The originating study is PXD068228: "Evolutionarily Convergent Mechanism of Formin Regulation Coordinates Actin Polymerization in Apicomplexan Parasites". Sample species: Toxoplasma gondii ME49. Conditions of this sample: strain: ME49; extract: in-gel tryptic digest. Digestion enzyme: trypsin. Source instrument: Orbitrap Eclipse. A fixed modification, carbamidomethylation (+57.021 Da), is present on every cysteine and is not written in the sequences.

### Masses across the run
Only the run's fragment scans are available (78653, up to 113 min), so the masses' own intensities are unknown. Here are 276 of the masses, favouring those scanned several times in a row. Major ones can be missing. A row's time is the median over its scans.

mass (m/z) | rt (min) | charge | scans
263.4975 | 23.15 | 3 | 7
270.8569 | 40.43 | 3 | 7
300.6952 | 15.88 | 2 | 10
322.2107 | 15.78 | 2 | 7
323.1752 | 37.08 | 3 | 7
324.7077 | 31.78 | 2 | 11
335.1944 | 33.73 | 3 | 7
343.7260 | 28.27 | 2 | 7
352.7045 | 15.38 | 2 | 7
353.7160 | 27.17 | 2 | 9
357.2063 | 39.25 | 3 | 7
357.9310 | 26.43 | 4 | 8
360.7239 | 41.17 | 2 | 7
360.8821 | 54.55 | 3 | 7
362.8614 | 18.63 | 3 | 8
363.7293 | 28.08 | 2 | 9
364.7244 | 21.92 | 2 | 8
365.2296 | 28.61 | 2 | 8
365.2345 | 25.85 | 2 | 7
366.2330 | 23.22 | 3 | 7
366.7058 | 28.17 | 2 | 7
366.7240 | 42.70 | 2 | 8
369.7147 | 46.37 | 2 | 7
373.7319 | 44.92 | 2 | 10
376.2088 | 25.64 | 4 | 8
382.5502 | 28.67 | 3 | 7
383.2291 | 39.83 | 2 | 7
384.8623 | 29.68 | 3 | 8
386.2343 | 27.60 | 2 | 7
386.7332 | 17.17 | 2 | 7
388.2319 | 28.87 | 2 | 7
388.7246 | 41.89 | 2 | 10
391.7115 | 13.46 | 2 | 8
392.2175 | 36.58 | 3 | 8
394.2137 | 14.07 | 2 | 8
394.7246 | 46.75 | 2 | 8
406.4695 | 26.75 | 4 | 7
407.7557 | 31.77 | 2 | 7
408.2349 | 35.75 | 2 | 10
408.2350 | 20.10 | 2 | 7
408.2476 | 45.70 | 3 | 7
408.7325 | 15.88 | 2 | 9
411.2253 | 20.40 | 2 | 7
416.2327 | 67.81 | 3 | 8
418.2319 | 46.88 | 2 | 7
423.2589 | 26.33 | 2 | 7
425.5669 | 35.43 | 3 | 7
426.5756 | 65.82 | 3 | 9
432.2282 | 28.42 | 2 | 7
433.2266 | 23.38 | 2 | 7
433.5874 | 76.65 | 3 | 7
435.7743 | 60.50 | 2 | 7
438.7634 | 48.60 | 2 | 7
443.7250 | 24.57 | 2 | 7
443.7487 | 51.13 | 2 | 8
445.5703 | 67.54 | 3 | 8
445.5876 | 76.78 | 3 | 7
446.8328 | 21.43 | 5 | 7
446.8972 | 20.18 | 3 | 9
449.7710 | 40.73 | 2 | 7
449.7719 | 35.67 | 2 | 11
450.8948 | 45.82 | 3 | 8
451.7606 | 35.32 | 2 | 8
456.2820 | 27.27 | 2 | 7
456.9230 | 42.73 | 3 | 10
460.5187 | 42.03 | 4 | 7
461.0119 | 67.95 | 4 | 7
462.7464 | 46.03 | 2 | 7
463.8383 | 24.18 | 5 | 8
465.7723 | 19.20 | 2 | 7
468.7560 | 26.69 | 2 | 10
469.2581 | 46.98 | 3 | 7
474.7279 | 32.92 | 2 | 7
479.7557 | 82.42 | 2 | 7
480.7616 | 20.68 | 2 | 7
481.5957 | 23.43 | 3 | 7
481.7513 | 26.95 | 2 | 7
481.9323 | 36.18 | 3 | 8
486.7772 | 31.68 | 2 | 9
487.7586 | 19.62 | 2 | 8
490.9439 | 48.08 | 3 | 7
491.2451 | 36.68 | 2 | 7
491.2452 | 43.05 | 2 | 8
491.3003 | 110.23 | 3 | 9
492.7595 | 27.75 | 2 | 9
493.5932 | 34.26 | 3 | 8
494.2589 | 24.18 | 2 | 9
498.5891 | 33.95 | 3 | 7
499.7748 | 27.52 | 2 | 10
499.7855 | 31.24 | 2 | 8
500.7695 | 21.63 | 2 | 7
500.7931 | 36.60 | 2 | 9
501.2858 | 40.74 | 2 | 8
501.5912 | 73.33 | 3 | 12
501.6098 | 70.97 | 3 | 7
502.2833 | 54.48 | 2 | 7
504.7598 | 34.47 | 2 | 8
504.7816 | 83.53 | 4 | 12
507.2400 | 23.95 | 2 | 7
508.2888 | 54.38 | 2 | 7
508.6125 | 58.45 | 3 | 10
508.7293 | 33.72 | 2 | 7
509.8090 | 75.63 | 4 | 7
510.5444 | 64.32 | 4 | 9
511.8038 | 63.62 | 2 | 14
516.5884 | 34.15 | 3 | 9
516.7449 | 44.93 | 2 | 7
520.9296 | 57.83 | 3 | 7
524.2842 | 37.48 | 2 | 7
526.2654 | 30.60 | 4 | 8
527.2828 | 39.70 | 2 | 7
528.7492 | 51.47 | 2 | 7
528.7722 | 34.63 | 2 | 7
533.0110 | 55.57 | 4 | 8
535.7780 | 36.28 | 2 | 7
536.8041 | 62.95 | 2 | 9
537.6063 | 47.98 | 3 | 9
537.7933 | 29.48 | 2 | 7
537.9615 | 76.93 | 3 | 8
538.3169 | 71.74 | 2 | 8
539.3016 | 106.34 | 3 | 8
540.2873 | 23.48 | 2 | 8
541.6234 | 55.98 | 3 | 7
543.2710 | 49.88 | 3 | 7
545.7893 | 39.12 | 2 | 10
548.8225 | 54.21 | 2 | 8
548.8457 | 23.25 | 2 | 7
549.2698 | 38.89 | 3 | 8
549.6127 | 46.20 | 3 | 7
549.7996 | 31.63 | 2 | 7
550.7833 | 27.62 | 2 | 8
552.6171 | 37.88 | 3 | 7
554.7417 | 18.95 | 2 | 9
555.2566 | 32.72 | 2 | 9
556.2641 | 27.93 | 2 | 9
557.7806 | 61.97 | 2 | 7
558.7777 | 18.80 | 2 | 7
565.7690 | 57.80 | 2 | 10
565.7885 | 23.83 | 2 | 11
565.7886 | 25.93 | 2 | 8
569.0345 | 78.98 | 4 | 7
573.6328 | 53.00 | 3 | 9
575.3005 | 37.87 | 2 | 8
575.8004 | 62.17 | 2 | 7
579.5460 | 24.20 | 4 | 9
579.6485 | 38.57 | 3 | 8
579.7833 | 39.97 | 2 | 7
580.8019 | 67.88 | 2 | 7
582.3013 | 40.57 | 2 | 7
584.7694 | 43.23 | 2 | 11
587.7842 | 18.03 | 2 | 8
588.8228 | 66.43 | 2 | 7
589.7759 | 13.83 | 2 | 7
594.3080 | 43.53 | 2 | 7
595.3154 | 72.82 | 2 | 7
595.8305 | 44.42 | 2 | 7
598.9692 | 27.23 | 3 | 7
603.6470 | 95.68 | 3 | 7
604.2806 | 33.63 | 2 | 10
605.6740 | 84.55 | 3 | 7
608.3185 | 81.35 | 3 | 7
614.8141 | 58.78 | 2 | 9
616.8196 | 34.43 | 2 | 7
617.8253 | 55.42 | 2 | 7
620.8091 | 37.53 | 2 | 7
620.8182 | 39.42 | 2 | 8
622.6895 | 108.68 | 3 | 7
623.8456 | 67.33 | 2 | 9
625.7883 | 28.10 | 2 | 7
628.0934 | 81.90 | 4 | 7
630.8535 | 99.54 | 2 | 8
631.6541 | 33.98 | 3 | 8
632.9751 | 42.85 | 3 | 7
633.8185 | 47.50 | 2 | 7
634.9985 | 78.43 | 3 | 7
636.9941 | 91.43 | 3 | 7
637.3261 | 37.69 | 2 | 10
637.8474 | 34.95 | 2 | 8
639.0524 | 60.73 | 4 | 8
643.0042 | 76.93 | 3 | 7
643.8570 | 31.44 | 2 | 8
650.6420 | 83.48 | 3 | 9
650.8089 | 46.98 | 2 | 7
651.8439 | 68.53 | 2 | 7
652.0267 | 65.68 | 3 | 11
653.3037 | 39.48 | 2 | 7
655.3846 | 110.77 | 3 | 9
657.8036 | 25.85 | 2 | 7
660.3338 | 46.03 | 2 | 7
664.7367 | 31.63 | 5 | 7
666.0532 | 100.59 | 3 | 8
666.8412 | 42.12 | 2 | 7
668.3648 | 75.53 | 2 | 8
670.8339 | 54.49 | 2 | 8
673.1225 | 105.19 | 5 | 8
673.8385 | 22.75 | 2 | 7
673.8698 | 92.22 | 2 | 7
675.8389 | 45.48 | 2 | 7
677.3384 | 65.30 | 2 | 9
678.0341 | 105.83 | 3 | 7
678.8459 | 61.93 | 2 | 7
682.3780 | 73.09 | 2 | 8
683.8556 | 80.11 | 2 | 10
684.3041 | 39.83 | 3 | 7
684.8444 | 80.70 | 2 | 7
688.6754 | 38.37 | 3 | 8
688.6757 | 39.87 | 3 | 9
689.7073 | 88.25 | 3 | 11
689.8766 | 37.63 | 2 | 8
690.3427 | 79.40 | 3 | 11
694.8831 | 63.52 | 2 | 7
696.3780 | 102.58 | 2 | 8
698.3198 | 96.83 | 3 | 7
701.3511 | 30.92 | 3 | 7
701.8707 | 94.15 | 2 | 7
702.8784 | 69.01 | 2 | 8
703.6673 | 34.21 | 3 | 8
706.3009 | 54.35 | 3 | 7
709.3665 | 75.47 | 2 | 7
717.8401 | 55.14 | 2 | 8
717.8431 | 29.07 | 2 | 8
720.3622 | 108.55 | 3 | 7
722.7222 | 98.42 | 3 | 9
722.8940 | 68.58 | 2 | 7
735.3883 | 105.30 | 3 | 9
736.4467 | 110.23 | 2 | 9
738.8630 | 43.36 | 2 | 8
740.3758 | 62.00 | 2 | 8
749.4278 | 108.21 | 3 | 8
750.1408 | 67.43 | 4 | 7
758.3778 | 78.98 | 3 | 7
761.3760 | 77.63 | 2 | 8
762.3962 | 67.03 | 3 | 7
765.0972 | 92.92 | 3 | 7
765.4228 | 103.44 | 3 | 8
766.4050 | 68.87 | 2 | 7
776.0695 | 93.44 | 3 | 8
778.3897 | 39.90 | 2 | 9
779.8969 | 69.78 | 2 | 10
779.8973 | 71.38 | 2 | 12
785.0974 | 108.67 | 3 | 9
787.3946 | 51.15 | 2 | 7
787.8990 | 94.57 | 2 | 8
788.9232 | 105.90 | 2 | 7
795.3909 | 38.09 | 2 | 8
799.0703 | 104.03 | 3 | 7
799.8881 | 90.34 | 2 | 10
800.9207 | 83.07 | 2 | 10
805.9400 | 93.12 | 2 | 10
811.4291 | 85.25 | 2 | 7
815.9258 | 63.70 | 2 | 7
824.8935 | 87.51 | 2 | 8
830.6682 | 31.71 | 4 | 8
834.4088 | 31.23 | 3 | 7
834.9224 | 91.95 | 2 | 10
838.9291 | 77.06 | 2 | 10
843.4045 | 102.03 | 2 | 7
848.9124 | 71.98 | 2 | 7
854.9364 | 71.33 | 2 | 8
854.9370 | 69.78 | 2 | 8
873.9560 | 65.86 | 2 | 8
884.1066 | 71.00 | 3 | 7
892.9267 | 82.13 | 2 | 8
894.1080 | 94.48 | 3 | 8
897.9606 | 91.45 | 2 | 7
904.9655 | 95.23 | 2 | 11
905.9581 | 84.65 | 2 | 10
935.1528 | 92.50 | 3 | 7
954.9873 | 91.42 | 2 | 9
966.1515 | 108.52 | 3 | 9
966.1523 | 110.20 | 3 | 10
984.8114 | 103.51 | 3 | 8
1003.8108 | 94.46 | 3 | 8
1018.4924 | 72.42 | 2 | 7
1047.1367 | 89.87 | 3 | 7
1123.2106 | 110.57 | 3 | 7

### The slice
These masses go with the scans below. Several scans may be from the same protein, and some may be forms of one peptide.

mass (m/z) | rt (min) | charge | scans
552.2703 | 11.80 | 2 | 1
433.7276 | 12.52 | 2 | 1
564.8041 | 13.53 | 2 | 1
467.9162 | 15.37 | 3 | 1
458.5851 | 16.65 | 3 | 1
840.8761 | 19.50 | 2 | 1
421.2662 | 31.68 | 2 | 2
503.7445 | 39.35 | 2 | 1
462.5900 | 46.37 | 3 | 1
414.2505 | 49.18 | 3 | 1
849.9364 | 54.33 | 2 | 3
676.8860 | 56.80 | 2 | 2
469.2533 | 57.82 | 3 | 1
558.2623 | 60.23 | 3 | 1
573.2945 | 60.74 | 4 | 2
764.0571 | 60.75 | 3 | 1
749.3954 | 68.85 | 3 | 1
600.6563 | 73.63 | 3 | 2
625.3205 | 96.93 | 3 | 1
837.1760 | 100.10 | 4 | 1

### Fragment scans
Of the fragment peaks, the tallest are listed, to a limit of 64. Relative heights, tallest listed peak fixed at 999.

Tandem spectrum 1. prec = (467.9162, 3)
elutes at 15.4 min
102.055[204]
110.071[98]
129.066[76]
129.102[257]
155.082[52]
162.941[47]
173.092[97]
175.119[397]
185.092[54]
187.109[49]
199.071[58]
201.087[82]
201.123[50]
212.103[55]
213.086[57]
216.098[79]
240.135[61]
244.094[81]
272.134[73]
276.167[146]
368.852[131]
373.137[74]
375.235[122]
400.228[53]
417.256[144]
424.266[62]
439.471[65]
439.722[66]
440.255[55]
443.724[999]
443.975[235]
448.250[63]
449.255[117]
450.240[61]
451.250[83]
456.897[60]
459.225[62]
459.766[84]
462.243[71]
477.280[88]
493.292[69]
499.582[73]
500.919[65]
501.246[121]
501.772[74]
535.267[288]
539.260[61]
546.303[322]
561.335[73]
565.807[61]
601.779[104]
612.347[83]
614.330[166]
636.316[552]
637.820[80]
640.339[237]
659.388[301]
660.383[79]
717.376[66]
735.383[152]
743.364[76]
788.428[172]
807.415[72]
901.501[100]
First choice: KNEELELENKR
Estimated confidence: 0.99
From: Uncharacterized protein (TGME49_209280, S8FEX8)
Assigned peaks: {"y1": 175.119, "y3": 417.256, "y4": 546.303, "y5": 659.388, "y6": 788.428, "y7": 901.501, "y7 2+": 451.250, "b6": 743.364, "y3-NH3": 400.228, "parent-NH3 3+": 462.243, "int(NEE)": 373.137, "immonium E": 102.055}

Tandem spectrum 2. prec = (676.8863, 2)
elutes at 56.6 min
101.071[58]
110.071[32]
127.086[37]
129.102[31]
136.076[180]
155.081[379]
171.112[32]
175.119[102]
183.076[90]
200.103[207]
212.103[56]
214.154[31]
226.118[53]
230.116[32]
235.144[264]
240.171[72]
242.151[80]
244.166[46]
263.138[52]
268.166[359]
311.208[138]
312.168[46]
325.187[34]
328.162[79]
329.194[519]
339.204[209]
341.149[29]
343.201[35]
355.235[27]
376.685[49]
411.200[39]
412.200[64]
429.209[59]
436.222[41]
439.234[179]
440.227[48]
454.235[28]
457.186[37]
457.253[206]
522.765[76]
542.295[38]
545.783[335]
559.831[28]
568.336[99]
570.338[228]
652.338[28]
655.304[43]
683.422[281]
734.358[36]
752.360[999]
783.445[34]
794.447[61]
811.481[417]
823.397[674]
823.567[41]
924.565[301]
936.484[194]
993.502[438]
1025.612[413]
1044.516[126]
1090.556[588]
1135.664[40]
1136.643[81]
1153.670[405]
First choice: AQQTLQLLQPGR
Estimated confidence: 0.99
From: Uncharacterized protein (TGME49_209280, S8FEX8)
Assigned peaks: {"y1": 175.119, "y3": 329.194, "y4": 457.253, "y5": 570.338, "y6": 683.422, "y7": 811.481, "y8": 924.565, "y9": 1025.612, "y10": 1153.670, "b2": 200.103, "b3": 328.162, "b4": 429.209, "b5": 542.295, "b7": 783.445, "y3-NH3": 312.168, "y4-NH3": 440.227, "y7-NH3": 794.447, "y10-H2O": 1135.664, "y10-NH3": 1136.643, "y10-H2O 2+": 568.336, "b2-NH3": 183.076, "b4-H2O": 411.200, "b6-H2O": 652.338, "int(QTL-H2O)": 325.187, "int(LQP)": 339.204, "int(QTL)": 343.201, "int(LQL)": 355.235, "immonium Q": 101.071}

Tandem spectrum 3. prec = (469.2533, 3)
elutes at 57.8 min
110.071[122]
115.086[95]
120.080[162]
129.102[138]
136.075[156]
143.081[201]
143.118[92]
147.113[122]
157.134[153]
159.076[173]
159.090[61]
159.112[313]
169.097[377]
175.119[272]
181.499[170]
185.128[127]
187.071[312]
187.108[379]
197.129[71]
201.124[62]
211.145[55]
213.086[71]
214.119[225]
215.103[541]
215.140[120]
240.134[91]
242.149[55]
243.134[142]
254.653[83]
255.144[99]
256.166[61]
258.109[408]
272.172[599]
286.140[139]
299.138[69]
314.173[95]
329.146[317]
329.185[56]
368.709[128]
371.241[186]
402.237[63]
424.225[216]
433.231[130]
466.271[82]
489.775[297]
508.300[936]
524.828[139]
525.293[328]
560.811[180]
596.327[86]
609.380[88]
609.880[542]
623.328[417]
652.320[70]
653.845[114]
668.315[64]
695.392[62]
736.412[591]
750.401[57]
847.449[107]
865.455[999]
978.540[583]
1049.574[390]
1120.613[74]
First choice: VDAAALELDHVPR
Estimated confidence: 0.99
From: Uncharacterized protein (TGME49_209280, S8FEX8)
Assigned peaks: {"y1": 175.119, "y2": 272.172, "y3": 371.241, "y4": 508.300, "y4 2+": 254.653, "y5": 623.328, "y6": 736.412, "y6 2+": 368.709, "y7": 865.455, "y7 2+": 433.231, "y8": 978.540, "y8 2+": 489.775, "y9": 1049.574, "y9 2+": 525.293, "y10": 1120.613, "y10 2+": 560.811, "y11 2+": 596.327, "y12 2+": 653.845, "b2": 215.103, "b3": 286.140, "y2-NH3": 255.144, "y7-H2O": 847.449, "y7-H2O 2+": 424.225, "a2": 187.108, "int(AA-CO)": 115.086, "int(AA)": 143.081, "int(AL-CO)": 157.134, "int(DA-CO)": 159.076, "int(AL)": 185.128, "int(DA)": 187.071, "int(VP)": 197.129, "int(AAA)": 214.119, "int(LE-CO)": 215.140, "int(LE)": 243.134, "int(AAL)": 256.166, "int(DAA)": 258.109, "int(ALE)": 314.173, "int(DAAA)": 329.146, "immonium H": 110.071}

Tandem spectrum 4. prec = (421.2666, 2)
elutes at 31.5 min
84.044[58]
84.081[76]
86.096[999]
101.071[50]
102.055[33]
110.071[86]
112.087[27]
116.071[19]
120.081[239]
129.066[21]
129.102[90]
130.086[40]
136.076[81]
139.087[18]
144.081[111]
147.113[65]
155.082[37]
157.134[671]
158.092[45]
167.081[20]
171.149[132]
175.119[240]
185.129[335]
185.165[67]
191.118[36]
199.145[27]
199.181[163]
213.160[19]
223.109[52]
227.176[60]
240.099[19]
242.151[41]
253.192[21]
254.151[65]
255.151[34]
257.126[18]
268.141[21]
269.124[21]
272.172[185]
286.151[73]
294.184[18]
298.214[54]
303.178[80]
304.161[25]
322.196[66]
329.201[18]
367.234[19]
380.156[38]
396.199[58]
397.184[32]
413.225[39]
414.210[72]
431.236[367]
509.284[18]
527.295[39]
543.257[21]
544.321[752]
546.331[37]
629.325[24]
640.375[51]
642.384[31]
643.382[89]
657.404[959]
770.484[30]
First choice: ALLLQQR
Estimated confidence: 0.99
From: Uncharacterized protein (TGME49_209280, S8FEX8)
Assigned peaks: {"y1": 175.119, "y2": 303.178, "y3": 431.236, "y4": 544.321, "y5": 657.404, "y6": 770.484, "b2": 185.129, "b3": 298.214, "y1-NH3": 158.092, "y2-NH3": 286.151, "y3-H2O": 413.225, "y3-NH3": 414.210, "y4-NH3": 527.295, "y5-NH3": 640.375, "a2": 157.134, "int(LL-CO)": 199.181, "int(LL)": 227.176, "int(LQ)": 242.151, "int(QQ)": 257.126, "immonium Q-NH3": 84.044, "immonium L/I": 86.096, "immonium Q": 101.071, "immonium R-NH3": 112.087}

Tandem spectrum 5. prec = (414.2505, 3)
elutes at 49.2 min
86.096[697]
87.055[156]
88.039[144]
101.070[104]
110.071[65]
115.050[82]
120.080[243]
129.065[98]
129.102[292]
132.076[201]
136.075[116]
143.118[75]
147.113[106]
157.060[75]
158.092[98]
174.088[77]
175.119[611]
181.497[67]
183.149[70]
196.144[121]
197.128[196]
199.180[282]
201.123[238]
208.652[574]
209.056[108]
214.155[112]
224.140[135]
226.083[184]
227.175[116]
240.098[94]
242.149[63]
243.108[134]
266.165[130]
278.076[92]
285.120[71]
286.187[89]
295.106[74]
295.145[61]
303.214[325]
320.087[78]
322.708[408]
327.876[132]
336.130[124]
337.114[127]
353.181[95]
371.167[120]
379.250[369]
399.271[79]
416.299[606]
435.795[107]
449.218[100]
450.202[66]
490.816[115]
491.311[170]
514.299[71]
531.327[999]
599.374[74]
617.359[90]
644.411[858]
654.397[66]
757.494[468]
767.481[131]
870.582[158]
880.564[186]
First choice: NQQLLLDLKR
Estimated confidence: 0.99
From: Uncharacterized protein (TGME49_209280, S8FEX8)
Assigned peaks: {"y1": 175.119, "y2": 303.214, "y3": 416.299, "y3 2+": 208.652, "y4": 531.327, "y4 2+": 266.165, "y5": 644.411, "y5 2+": 322.708, "y6": 757.494, "y6 2+": 379.250, "y7": 870.582, "y7 2+": 435.795, "b2": 243.108, "b3": 371.167, "y1-NH3": 158.092, "y2-NH3": 286.187, "y3-NH3": 399.271, "y4-NH3": 514.299, "y8-H2O 2+": 490.816, "y8-NH3 2+": 491.311, "b2-NH3": 226.083, "a1": 87.055, "int(LL-CO)": 199.180, "int(QL-CO)": 214.155, "int(LL)": 227.175, "int(QL)": 242.149, "immonium L/I": 86.096, "immonium D": 88.039, "immonium Q": 101.070}

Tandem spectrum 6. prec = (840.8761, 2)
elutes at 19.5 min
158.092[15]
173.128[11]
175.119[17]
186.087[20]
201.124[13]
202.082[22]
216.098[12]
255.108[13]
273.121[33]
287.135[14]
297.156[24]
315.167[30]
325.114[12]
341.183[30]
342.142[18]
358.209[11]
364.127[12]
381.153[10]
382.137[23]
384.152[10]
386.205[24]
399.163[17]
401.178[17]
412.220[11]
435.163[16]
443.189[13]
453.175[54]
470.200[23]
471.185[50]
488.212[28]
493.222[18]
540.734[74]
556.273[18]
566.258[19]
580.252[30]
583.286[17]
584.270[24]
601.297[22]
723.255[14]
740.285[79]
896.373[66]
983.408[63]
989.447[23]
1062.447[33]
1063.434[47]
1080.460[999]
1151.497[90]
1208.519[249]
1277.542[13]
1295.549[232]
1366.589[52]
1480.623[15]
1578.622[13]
First choice: ISNASGAPSGVCSGCTR
Estimated confidence: 0.99
From: Uncharacterized protein (TGME49_209280, S8FEX8)
Assigned peaks: {"y1": 175.119, "y4": 493.222, "y5": 580.252, "y6": 740.285, "y8": 896.373, "y9": 983.408, "y10": 1080.460, "y10 2+": 540.734, "y11": 1151.497, "y12": 1208.519, "y13": 1295.549, "y14": 1366.589, "y15": 1480.623, "b2": 201.124, "b3": 315.167, "b4": 386.205, "b7": 601.297, "y1-NH3": 158.092, "y6-NH3": 723.255, "y10-H2O": 1062.447, "y10-NH3": 1063.434, "y13-H2O": 1277.542, "b3-H2O": 297.156, "b7-H2O": 583.286, "b7-NH3": 584.270, "a2": 173.128, "a4": 358.209, "int(NA)": 186.087, "int(SN)": 202.082, "int(ASG)": 216.098, "int(SNA-H2O)": 255.108, "int(SNA)": 273.121, "int(ASGA)": 287.135, "int(PSGV)": 341.183}

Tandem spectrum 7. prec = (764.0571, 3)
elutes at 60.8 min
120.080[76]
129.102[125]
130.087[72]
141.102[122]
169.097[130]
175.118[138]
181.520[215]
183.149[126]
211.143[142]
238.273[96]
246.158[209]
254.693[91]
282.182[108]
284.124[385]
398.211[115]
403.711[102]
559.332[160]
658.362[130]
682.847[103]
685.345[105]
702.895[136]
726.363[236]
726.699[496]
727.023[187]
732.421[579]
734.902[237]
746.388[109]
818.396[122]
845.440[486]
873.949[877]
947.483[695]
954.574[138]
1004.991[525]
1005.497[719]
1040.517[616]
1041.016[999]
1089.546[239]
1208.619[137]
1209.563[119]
First choice: LPADFGPEVRPHGVSGDLAEAR
Estimated confidence: 0.90
From: Uncharacterized protein (TGME49_209280, S8FEX8)
Assigned peaks: {"y1": 175.118, "y2": 246.158, "y8": 818.396, "y12": 1208.619, "y13 2+": 682.847, "y16 2+": 845.440, "y17 2+": 873.949, "y18 2+": 947.483, "y19 2+": 1004.991, "y20 2+": 1040.517, "y21 3+": 726.363, "b2": 211.143, "b3": 282.182, "a2": 183.149, "int(PA-CO)": 141.102, "int(PA)": 169.097, "int(PAD)": 284.124, "immonium F": 120.080, "y21 3+ M+1": 726.699, "y19 2+ M+1": 1005.497, "y20 2+ M+1": 1041.016}

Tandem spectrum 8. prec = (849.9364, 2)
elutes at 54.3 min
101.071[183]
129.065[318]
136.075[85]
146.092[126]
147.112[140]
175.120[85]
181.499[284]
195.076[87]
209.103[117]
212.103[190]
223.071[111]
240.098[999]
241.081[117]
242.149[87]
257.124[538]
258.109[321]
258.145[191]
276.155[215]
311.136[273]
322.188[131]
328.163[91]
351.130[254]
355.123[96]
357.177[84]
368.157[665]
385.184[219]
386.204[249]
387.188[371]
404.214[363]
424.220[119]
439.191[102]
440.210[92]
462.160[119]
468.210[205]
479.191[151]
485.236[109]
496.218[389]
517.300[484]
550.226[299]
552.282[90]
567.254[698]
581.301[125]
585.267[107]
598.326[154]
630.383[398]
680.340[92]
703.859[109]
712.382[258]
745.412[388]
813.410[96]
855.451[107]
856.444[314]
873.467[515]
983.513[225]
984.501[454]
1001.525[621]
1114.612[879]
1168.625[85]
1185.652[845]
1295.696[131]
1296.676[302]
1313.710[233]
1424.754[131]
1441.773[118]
First choice: EQQQALQQDLLQEK
Estimated confidence: 0.99
From: Uncharacterized protein (TGME49_209280, S8FEX8)
Assigned peaks: {"y1": 147.112, "y2": 276.155, "y3": 404.214, "y4": 517.300, "y5": 630.383, "y6": 745.412, "y7": 873.467, "y8": 1001.525, "y9": 1114.612, "y10": 1185.652, "y11": 1313.710, "y12": 1441.773, "b2": 258.109, "b5": 585.267, "y2-H2O": 258.145, "y3-H2O": 386.204, "y3-NH3": 387.188, "y7-H2O": 855.451, "y7-NH3": 856.444, "y8-H2O": 983.513, "y8-NH3": 984.501, "y10-NH3": 1168.625, "y11-H2O": 1295.696, "y11-NH3": 1296.676, "y12-NH3": 1424.754, "y12-H2O 2+": 712.382, "b2-H2O": 240.098, "b2-NH3": 241.081, "b3-H2O": 368.157, "b4-H2O": 496.218, "b5-H2O": 567.254, "b6-H2O": 680.340, "int(LQ)": 242.149, "int(QQ)": 257.124, "int(QQA)": 328.163, "int(QDL)": 357.177, "int(QQQ)": 385.184, "int(LQQD)": 485.236, "immonium Q": 101.071}

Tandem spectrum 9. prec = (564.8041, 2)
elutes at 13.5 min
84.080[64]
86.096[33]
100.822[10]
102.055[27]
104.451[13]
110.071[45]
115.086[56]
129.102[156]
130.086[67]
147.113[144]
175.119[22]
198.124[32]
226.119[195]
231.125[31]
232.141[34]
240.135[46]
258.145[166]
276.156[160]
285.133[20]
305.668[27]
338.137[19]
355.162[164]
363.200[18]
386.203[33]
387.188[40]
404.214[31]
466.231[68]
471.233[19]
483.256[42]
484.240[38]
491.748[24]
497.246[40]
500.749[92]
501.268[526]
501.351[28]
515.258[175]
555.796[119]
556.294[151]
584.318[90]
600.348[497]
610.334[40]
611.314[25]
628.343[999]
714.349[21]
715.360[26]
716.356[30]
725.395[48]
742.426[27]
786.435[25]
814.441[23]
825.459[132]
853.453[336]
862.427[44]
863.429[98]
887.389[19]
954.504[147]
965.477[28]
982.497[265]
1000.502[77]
First choice: RGEATIPQEK
Estimated confidence: 0.99
From: Uncharacterized protein (TGME49_209280, S8FEX8)
Assigned peaks: {"y1": 147.113, "y2": 276.156, "y3": 404.214, "y4": 501.268, "y7": 786.435, "b5": 515.258, "b6": 628.343, "b7": 725.395, "b7 2+": 363.200, "b8": 853.453, "b9": 982.497, "b9 2+": 491.748, "y1-H2O": 129.102, "y1-NH3": 130.086, "y2-H2O": 258.145, "y3-H2O": 386.203, "y3-NH3": 387.188, "y4-H2O": 483.256, "y4-NH3": 484.240, "b5-H2O": 497.246, "b6-H2O": 610.334, "b6-NH3": 611.314, "b6-H2O 2+": 305.668, "b9-NH3": 965.477, "a6": 600.348, "a8": 825.459, "a9": 954.504, "parent-H2O 2+": 555.796, "parent-NH3 2+": 556.294, "int(PQ-CO)": 198.124, "int(PQ)": 226.119, "int(PQE)": 355.162, "immonium K-NH3": 84.080, "immonium L/I": 86.096, "immonium E": 102.055}

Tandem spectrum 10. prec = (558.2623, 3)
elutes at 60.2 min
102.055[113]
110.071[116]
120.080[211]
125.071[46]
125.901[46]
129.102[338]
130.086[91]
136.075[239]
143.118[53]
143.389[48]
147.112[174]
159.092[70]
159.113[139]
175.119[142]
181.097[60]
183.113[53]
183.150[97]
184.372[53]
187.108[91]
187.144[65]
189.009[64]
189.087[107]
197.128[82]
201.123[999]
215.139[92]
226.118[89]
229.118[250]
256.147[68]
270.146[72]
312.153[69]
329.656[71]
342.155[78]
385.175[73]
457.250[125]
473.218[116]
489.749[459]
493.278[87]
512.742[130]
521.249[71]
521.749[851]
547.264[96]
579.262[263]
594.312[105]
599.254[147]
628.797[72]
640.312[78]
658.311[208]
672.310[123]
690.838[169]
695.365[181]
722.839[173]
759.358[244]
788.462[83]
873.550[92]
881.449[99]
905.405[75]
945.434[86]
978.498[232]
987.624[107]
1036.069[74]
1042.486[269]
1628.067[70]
First choice: DLTSVDPWTHM(+15.99)AQR
Estimated confidence: 0.99
From: Uncharacterized protein (TGME49_209280, S8FEX8)
Assigned peaks: {"y1": 175.119, "y4": 521.249, "y5": 658.311, "y5 2+": 329.656, "y6": 759.358, "y7": 945.434, "y7 2+": 473.218, "y8": 1042.486, "y8 2+": 521.749, "y9 2+": 579.262, "y10 2+": 628.797, "y11 2+": 672.310, "y12 2+": 722.839, "b2": 229.118, "y4-CH4SO": 457.250, "y5-CH4SO": 594.312, "y8-CH4SO 2+": 489.749, "y8-H2O 2+": 512.742, "y9-CH4SO 2+": 547.264, "y11-CH4SO 2+": 640.312, "y12-CH4SO 2+": 690.838, "b3-H2O": 312.153, "a2": 201.123, "int(SV-CO)": 159.113, "int(SV)": 187.108, "int(LT-CO)": 187.144, "int(TS)": 189.087, "int(LT-H2O)": 197.128, "int(LT)": 215.139, "immonium H": 110.071, "immonium W": 159.092}

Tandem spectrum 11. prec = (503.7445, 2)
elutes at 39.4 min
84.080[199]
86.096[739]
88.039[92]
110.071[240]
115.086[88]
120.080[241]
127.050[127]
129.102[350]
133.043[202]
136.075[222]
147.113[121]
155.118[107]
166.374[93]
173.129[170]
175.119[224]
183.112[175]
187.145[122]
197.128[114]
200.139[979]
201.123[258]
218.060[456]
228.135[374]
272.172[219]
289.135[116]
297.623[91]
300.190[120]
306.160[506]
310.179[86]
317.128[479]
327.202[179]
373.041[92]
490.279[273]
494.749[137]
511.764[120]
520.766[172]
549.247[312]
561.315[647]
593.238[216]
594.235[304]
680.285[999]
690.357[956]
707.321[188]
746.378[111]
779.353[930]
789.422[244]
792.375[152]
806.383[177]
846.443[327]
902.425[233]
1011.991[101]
First choice: CGVEAAFPR
Estimated confidence: 0.98
From: Uncharacterized protein (TGME49_209280, S8FEX8)
Assigned peaks: {"y1": 175.119, "y2": 272.172, "y4": 490.279, "y5": 561.315, "y6": 690.357, "y7": 789.422, "y8": 846.443, "b2": 218.060, "b3": 317.128, "a1": 133.043, "a3": 289.135, "immonium F": 120.080}

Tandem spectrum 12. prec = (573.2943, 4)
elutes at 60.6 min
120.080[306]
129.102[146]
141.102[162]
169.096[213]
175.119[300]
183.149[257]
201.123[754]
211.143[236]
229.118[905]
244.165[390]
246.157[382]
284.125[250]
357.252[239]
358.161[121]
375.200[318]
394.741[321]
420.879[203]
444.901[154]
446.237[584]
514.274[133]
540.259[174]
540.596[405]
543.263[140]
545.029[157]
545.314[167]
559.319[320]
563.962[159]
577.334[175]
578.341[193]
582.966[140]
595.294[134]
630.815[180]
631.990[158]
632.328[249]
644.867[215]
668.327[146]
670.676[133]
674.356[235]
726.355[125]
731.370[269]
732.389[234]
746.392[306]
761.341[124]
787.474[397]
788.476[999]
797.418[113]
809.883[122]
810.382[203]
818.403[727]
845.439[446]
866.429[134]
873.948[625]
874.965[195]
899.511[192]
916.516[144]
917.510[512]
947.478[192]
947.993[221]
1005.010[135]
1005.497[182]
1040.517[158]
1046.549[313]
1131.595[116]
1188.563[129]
The same neutral mass as scan 7, at another charge and at about the same time. Recurring here: that scan's y2, y8, y16 2+, y17 2+, y18 2+, y19 2+, y20 2+ and y21 3+.
First choice: LPADFGPEVRPHGVSGDLAEAR
Estimated confidence: 0.99
From: Uncharacterized protein (TGME49_209280, S8FEX8)
Assigned peaks: {"y1": 175.119, "y2": 246.157, "y3": 375.200, "y4": 446.237, "y5": 559.319, "y6": 674.356, "y7": 731.370, "y8": 818.403, "y14 2+": 732.389, "y16 2+": 845.439, "y16 3+": 563.962, "y17 2+": 873.948, "y17 3+": 582.966, "y18 2+": 947.478, "y18 3+": 631.990, "y19 2+": 1005.010, "y20 2+": 1040.517, "y21 3+": 726.355, "y21 4+": 545.029, "b2": 211.143, "b17 2+": 866.429, "a2": 183.149, "int(PAD)": 284.125, "immonium F": 120.080, "y18 3+ M+1": 632.328}
Looks chimeric with: VEEPIGYLPK/2 at m/z 572.82, with b2 229.118, y2 244.165, y3 357.252, b3 358.161, y5 577.334, y7 787.474, y8 916.516

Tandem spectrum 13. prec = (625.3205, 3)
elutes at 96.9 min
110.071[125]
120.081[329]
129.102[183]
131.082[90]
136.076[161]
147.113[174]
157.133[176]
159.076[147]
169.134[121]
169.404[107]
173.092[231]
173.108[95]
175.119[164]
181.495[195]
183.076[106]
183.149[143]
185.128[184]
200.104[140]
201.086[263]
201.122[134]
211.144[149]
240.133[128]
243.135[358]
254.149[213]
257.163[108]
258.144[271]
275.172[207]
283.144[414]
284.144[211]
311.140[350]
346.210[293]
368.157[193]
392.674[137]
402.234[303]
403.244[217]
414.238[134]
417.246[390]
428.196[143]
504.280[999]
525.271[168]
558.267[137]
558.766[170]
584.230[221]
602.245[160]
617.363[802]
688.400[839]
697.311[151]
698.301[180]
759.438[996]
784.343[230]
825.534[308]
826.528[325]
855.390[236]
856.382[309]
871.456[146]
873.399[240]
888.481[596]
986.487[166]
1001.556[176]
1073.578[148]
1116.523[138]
First choice: EAANSEISALEAALSAAQK
Estimated confidence: 0.99
From: Uncharacterized protein (TGME49_209280, S8FEX8)
Assigned peaks: {"y1": 147.113, "y2": 275.172, "y3": 346.210, "y4": 417.246, "y5": 504.280, "y6": 617.363, "y7": 688.400, "y8": 759.438, "y9": 888.481, "y10": 1001.556, "b2": 201.086, "b6": 602.245, "b9": 873.399, "b10": 986.487, "y1-H2O": 129.102, "y2-H2O": 257.163, "y2-NH3": 258.144, "y9-NH3": 871.456, "b2-H2O": 183.076, "b4-H2O": 368.157, "b6-H2O": 584.230, "b7-H2O": 697.311, "b7-NH3": 698.301, "b8-H2O": 784.343, "b9-H2O": 855.390, "a2": 173.092, "int(SA-CO)": 131.082, "int(AL-CO)": 157.133, "int(SA)": 159.076, "int(AL)": 185.128, "int(AQ)": 200.104, "int(IS)": 201.122, "int(EI)": 243.135}

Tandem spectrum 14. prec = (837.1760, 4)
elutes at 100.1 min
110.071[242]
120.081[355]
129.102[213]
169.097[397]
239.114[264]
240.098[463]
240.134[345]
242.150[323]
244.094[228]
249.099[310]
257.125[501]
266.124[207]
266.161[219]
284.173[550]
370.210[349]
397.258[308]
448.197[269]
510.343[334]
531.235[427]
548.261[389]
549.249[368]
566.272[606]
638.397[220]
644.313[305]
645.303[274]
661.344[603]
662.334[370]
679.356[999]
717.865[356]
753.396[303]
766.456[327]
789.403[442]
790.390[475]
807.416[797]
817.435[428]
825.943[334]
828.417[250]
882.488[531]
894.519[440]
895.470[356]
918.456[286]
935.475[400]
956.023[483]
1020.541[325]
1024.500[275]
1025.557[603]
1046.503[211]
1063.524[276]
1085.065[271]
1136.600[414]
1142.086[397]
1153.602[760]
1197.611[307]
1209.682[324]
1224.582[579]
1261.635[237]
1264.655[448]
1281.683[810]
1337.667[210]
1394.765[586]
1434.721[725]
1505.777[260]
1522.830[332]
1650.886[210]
First choice: QHAQTLQQQNEEFLQQLQQMQQQLLHK
Estimated confidence: 0.99
From: Uncharacterized protein (TGME49_209280, S8FEX8)
Assigned peaks: {"y2": 284.173, "y3": 397.258, "y4": 510.343, "y5": 638.397, "y6": 766.456, "y7": 894.519, "y8": 1025.557, "y10": 1281.683, "y11": 1394.765, "y12": 1522.830, "y13": 1650.886, "y13 2+": 825.943, "y14 2+": 882.488, "y15 2+": 956.023, "y16 2+": 1020.541, "y17 2+": 1085.065, "y18 2+": 1142.086, "b2": 266.124, "b5": 566.272, "b6": 679.356, "b7": 807.416, "b8": 935.475, "b9": 1063.524, "y1-H2O": 129.102, "y2-H2O": 266.161, "y9-NH3": 1136.600, "y10-NH3": 1264.655, "y12-NH3 2+": 753.396, "y13-NH3 2+": 817.435, "y19-NH3 2+": 1197.611, "y20-NH3 2+": 1261.635, "b2-NH3": 249.099, "b4-NH3": 448.197, "b5-H2O": 548.261, "b5-NH3": 549.249, "b6-H2O": 661.344, "b6-NH3": 662.334, "b7-H2O": 789.403, "b7-NH3": 790.390, "b8-NH3": 918.456, "b9-NH3": 1046.503, "b11-NH3 2+": 645.303, "b17-NH3 2+": 1024.500, "int(LQ)": 242.150, "int(NE)": 244.094, "int(QQ)": 257.125, "int(LQQ)": 370.210, "immonium H": 110.071, "immonium F": 120.081}

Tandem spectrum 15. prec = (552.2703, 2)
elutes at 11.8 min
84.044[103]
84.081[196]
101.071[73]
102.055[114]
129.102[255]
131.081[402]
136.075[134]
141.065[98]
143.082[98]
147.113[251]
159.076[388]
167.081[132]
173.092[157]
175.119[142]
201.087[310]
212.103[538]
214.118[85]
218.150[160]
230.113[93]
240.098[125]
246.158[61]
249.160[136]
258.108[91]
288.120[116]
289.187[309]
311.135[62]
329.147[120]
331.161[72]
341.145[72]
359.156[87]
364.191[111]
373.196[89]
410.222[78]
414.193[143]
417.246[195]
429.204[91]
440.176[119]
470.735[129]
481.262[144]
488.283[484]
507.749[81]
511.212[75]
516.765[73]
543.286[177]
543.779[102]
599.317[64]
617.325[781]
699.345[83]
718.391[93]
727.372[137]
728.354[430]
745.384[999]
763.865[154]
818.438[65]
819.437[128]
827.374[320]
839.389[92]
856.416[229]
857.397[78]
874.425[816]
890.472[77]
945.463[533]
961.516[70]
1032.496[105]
First choice: ASAEQEAQAAK
Estimated confidence: 0.99
From: Uncharacterized protein (TGME49_209280, S8FEX8)
Assigned peaks: {"y1": 147.113, "y2": 218.150, "y3": 289.187, "y4": 417.246, "y5": 488.283, "y6": 617.325, "y7": 745.384, "y7 2+": 373.196, "y8": 874.425, "y9": 945.463, "y10": 1032.496, "b2": 159.076, "b3": 230.113, "b4": 359.156, "y1-H2O": 129.102, "y6-H2O": 599.317, "y7-H2O": 727.372, "y7-NH3": 728.354, "y7-H2O 2+": 364.191, "y8-H2O": 856.416, "y8-NH3": 857.397, "y8-NH3 2+": 429.204, "y10-H2O 2+": 507.749, "b2-H2O": 141.065, "b3-H2O": 212.103, "b4-H2O": 341.145, "a2": 131.081, "a4": 331.161, "int(AA)": 143.082, "int(AE-CO)": 173.092, "int(AE)": 201.087, "int(EQ-H2O)": 240.098, "int(EQ)": 258.108, "int(SAE)": 288.120, "int(AEQ-H2O)": 311.135, "int(AEQ)": 329.147, "immonium E-H2O": 84.044, "immonium K-NH3": 84.081, "immonium Q": 101.071, "immonium E": 102.055}

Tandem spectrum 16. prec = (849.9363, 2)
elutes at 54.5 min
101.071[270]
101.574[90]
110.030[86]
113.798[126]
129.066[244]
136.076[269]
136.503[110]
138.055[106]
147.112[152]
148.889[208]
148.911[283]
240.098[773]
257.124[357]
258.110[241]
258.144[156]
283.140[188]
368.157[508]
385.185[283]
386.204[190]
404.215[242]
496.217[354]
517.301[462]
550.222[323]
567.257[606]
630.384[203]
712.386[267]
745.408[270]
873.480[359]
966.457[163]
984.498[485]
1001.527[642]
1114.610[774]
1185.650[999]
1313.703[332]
Same precursor as scan 8 and at about the same time. Shared peaks include that scan's y4, y5, y6, y7, y8, y9, y10 and y11.
First choice: EQQQALQQDLLQEK
Estimated confidence: 0.99
From: Uncharacterized protein (TGME49_209280, S8FEX8)
Assigned peaks: {"y1": 147.112, "y3": 404.215, "y4": 517.301, "y5": 630.384, "y6": 745.408, "y7": 873.480, "y8": 1001.527, "y9": 1114.610, "y10": 1185.650, "y11": 1313.703, "b2": 258.110, "y2-H2O": 258.144, "y3-H2O": 386.204, "y8-NH3": 984.498, "y12-H2O 2+": 712.386, "b2-H2O": 240.098, "b3-H2O": 368.157, "b4-H2O": 496.217, "b5-H2O": 567.257, "int(QQ)": 257.124, "int(QQQ)": 385.185, "immonium Q": 101.071}

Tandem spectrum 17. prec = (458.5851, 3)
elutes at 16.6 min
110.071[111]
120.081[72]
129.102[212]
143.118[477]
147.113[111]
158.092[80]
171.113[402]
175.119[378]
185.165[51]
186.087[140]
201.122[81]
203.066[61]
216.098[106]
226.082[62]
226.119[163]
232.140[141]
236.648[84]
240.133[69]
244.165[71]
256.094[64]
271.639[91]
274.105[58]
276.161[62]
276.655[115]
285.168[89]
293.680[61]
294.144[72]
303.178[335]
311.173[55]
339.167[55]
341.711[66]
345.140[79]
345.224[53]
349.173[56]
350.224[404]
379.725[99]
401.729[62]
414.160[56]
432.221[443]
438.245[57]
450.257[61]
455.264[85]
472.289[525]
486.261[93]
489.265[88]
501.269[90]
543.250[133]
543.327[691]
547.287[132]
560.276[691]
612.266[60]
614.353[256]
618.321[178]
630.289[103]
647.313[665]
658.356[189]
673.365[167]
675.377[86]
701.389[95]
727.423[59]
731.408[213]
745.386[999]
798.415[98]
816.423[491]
First choice: KKEDLLSQEAGR
Estimated confidence: 0.99
From: Uncharacterized protein (TGME49_209280, S8FEX8)
Assigned peaks: {"y1": 175.119, "y2": 232.140, "y3": 303.178, "y4": 432.221, "y5": 560.276, "y6": 647.313, "b2 2+": 129.102, "b4": 501.269, "b5": 614.353, "b6": 727.423, "y1-NH3": 158.092, "y3-H2O": 285.168, "y5-NH3": 543.250, "y5-H2O 2+": 271.639, "y6-NH3": 630.289, "int(SQE)": 345.140}
Looks chimeric with: VASDAPLSR/2 at m/z 458.25, with b2 171.113, y4 472.289, y5 543.327, y6 658.356, y7 745.386, y8 816.423

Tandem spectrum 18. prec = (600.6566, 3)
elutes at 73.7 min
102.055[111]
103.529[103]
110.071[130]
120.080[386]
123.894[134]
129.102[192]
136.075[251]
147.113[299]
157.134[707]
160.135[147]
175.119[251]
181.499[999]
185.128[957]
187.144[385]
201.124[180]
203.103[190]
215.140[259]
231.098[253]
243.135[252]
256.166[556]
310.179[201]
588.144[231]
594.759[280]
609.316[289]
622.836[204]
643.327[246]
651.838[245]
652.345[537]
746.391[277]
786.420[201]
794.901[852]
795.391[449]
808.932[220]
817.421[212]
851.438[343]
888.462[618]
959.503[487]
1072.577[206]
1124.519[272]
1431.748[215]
First choice: LAALETELAAAHAEVYK
Estimated confidence: 0.99
From: Uncharacterized protein (TGME49_209280, S8FEX8)
Assigned peaks: {"y1": 147.113, "y2": 310.179, "y5": 609.316, "y6": 746.391, "y7": 817.421, "y8": 888.462, "y9": 959.503, "y10": 1072.577, "y12 2+": 651.838, "b2": 185.128, "b3": 256.166, "y1-H2O": 129.102, "y12-NH3 2+": 643.327, "b13-H2O 2+": 622.836, "a2": 157.134, "int(ET-CO)": 203.103, "int(LE-CO)": 215.140, "int(ET)": 231.098, "int(LE)": 243.135, "immonium E": 102.055, "immonium H": 110.071, "immonium Y": 136.075}

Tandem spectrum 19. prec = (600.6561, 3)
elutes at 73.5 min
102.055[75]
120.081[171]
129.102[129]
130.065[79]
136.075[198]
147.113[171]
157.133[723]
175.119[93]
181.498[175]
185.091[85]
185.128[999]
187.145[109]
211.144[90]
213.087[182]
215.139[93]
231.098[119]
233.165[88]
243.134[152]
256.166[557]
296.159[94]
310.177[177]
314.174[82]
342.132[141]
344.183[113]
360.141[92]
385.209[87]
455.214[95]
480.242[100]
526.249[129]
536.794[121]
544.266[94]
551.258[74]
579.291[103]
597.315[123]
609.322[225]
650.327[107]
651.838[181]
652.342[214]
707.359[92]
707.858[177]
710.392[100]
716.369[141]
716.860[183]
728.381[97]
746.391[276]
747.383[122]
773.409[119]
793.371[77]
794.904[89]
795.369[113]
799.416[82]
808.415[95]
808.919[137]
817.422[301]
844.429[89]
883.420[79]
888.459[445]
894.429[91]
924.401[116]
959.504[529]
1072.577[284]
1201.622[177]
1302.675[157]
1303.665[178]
Same precursor as scan 18 and at about the same time. Shared peaks include scan 18's y2, y5, y6, y7, y8, y9, y10 and y12 2+.
First choice: LAALETELAAAHAEVYK
Estimated confidence: 0.99
From: Uncharacterized protein (TGME49_209280, S8FEX8)
Assigned peaks: {"y1": 147.113, "y2": 310.177, "y5": 609.322, "y6": 746.391, "y7": 817.422, "y8": 888.459, "y9": 959.504, "y10": 1072.577, "y10 2+": 536.794, "y11": 1201.622, "y12": 1302.675, "y12 2+": 651.838, "y13 2+": 716.369, "y15 2+": 808.415, "b2": 185.128, "b3": 256.166, "b7": 728.381, "y1-H2O": 129.102, "y5-H2O 2+": 296.159, "y7-H2O": 799.416, "y13-H2O 2+": 707.359, "y13-NH3 2+": 707.858, "a2": 157.133, "int(ET-H2O)": 213.087, "int(LE-CO)": 215.139, "int(ET)": 231.098, "int(LE)": 243.134, "int(ALE)": 314.174, "int(ETE-H2O)": 342.132, "int(LET)": 344.183, "int(ETE)": 360.141, "int(AALE)": 385.209, "immonium E": 102.055, "immonium Y": 136.075, "y12 2+ M+1": 652.342, "y15 2+ M+1": 808.919}

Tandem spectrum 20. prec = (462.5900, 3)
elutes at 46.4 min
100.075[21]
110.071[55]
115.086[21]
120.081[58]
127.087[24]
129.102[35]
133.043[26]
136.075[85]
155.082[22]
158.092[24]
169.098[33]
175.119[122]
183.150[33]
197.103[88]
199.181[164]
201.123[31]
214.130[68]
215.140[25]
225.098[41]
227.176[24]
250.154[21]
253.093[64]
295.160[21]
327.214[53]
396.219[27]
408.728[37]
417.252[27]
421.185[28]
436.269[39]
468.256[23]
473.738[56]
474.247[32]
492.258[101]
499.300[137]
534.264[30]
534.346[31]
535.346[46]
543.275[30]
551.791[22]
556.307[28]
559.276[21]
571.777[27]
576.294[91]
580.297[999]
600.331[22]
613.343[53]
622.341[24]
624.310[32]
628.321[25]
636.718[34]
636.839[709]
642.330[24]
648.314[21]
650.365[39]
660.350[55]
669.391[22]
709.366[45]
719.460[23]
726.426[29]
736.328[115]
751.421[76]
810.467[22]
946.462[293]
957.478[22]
First choice: LLGRPICLGCAR
Estimated confidence: 0.99
From: Uncharacterized protein (TGME49_209280, S8FEX8)
Assigned peaks: {"y1": 175.119, "y5": 576.294, "y6": 736.328, "y8": 946.462, "y8 2+": 473.738, "y9 2+": 551.791, "y10 2+": 580.297, "y11 2+": 636.839, "b2": 227.176, "b7": 810.467, "y1-NH3": 158.092, "y9-NH3 2+": 543.275, "y10-NH3 2+": 571.777, "y11-NH3 2+": 628.321, "a2": 199.181, "int(GR)": 214.130, "int(LGR)": 327.214, "immonium C(cam)": 133.043}

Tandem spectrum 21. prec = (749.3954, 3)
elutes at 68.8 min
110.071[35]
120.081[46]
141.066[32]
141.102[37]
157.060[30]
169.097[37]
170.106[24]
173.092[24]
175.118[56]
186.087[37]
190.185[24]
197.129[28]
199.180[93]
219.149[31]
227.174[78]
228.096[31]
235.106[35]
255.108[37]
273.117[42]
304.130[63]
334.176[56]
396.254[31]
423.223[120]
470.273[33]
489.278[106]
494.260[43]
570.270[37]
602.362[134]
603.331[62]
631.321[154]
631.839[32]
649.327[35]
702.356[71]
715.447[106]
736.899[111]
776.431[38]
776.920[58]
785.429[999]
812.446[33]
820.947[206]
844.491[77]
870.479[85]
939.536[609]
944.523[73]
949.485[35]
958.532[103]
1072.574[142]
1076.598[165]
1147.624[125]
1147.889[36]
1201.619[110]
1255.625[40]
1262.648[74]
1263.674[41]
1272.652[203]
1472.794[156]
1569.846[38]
First choice: GGASSFVAPPLDAHPVLQQQAR
Estimated confidence: 0.99
From: Uncharacterized protein (TGME49_209280, S8FEX8)
Assigned peaks: {"y1": 175.118, "y8": 939.536, "y8 2+": 470.273, "y9": 1076.598, "y10": 1147.624, "y11": 1262.648, "y11 2+": 631.839, "y13": 1472.794, "y13 2+": 736.899, "y14": 1569.846, "y14 2+": 785.429, "y15 2+": 820.947, "y16 2+": 870.479, "b3": 186.087, "b4": 273.117, "y14-H2O 2+": 776.431, "y14-NH3 2+": 776.920, "b4-H2O": 255.108, "int(AP-CO)": 141.102, "int(AP)": 169.097, "int(PV)": 197.129, "int(SF)": 235.106, "int(SFV)": 334.176, "int(PPLD)": 423.223, "int(PPLDA)": 494.260, "int(PPLDAH)": 631.321, "immonium H": 110.071, "immonium F": 120.081}

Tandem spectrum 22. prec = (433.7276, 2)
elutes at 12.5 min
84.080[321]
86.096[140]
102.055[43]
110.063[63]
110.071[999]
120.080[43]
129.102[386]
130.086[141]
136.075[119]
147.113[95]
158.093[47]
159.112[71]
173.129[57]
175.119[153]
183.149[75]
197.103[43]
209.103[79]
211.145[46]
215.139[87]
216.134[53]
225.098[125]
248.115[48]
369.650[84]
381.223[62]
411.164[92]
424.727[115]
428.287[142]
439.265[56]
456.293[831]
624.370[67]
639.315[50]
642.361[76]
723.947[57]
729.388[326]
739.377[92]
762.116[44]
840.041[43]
First choice: HSADPIAR
Estimated confidence: 0.95
From: Uncharacterized protein (TGME49_209280, S8FEX8)
Assigned peaks: {"y1": 175.119, "y4": 456.293, "y6": 642.361, "y7": 729.388, "b2": 225.098, "b4": 411.164, "y1-NH3": 158.093, "y4-NH3": 439.265, "a2": 197.103, "parent-H2O 2+": 424.727, "int(PI-CO)": 183.149, "int(PI)": 211.145, "immonium L/I": 86.096, "immonium H": 110.071}

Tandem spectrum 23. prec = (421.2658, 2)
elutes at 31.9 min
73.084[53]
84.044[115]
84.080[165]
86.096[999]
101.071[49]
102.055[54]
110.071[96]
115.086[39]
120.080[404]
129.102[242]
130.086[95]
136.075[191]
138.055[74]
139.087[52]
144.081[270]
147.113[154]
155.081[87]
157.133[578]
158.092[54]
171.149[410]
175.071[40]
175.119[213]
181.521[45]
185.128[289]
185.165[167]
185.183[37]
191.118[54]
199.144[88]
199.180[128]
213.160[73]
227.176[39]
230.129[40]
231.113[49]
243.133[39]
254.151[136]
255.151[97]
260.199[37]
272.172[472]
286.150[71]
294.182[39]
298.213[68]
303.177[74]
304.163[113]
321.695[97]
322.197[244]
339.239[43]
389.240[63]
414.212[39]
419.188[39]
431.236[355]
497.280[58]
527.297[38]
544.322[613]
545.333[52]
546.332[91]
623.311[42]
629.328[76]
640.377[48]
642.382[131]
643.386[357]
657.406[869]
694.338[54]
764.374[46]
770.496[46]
Same precursor as scan 4 and at about the same time. The peaks in common include that scan's b2, b3, y1, y2, y3, y4, y5 and y6.
First choice: ALLLQQR
Estimated confidence: 0.99
From: Uncharacterized protein (TGME49_209280, S8FEX8)
Assigned peaks: {"y1": 175.119, "y2": 303.177, "y3": 431.236, "y4": 544.322, "y5": 657.406, "y6": 770.496, "b2": 185.128, "b3": 298.213, "y1-NH3": 158.092, "y2-NH3": 286.150, "y3-NH3": 414.212, "y4-NH3": 527.297, "y5-NH3": 640.377, "a2": 157.133, "int(LL-CO)": 199.180, "int(LL)": 227.176, "immonium Q-NH3": 84.044, "immonium L/I": 86.096, "immonium Q": 101.071}

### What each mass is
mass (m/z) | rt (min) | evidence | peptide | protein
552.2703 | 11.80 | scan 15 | ASAEQEAQAAK | Uncharacterized protein (S8FEX8)
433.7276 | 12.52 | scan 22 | HSADPIAR | Uncharacterized protein (S8FEX8)
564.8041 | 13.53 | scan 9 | RGEATIPQEK | Uncharacterized protein (S8FEX8)
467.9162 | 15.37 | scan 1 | KNEELELENKR | Uncharacterized protein (S8FEX8)
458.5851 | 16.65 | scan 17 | KKEDLLSQEAGR | Uncharacterized protein (S8FEX8)
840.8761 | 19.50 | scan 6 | ISNASGAPSGVCSGCTR | Uncharacterized protein (S8FEX8)
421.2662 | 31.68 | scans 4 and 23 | ALLLQQR | Uncharacterized protein (S8FEX8)
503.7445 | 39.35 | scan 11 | CGVEAAFPR | Uncharacterized protein (S8FEX8)
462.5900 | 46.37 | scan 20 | LLGRPICLGCAR | Uncharacterized protein (S8FEX8)
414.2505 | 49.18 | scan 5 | NQQLLLDLKR | Uncharacterized protein (S8FEX8)
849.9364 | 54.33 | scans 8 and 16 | EQQQALQQDLLQEK | Uncharacterized protein (S8FEX8)
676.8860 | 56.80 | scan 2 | AQQTLQLLQPGR | Uncharacterized protein (S8FEX8)
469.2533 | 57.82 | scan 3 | VDAAALELDHVPR | Uncharacterized protein (S8FEX8)
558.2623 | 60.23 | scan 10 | DLTSVDPWTHM(+15.99)AQR | Uncharacterized protein (S8FEX8)
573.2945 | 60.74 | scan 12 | LPADFGPEVRPHGVSGDLAEAR | Uncharacterized protein (S8FEX8)
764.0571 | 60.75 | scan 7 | LPADFGPEVRPHGVSGDLAEAR | Uncharacterized protein (S8FEX8)
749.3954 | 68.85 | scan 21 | GGASSFVAPPLDAHPVLQQQAR | Uncharacterized protein (S8FEX8)
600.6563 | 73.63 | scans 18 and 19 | LAALETELAAAHAEVYK | Uncharacterized protein (S8FEX8)
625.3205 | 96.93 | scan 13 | EAANSEISALEAALSAAQK | Uncharacterized protein (S8FEX8)
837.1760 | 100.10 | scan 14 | QHAQTLQQQNEEFLQQLQQMQQQLLHK | Uncharacterized protein (S8FEX8)

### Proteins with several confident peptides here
- Scans 1, 2, 3, 4, 5, 6, 7, 8, 9, 10, 11, 12, 13, 14, 15, 16, 17, 18, 19, 20, 21, 22 and 23: 19 peptides of Uncharacterized protein (TGME49_209280, S8FEX8). These scans cover residues 109-116, 608-621, 761-782, 786-807, 848-864, 890-901, 947-955, 984-990, 995-1019, 1052-1078, 1091-1104, 1107-1127, 1156-1166, 1207-1225, 1234-1250, 1361-1372 and 1403-1412 of its 1600 residues.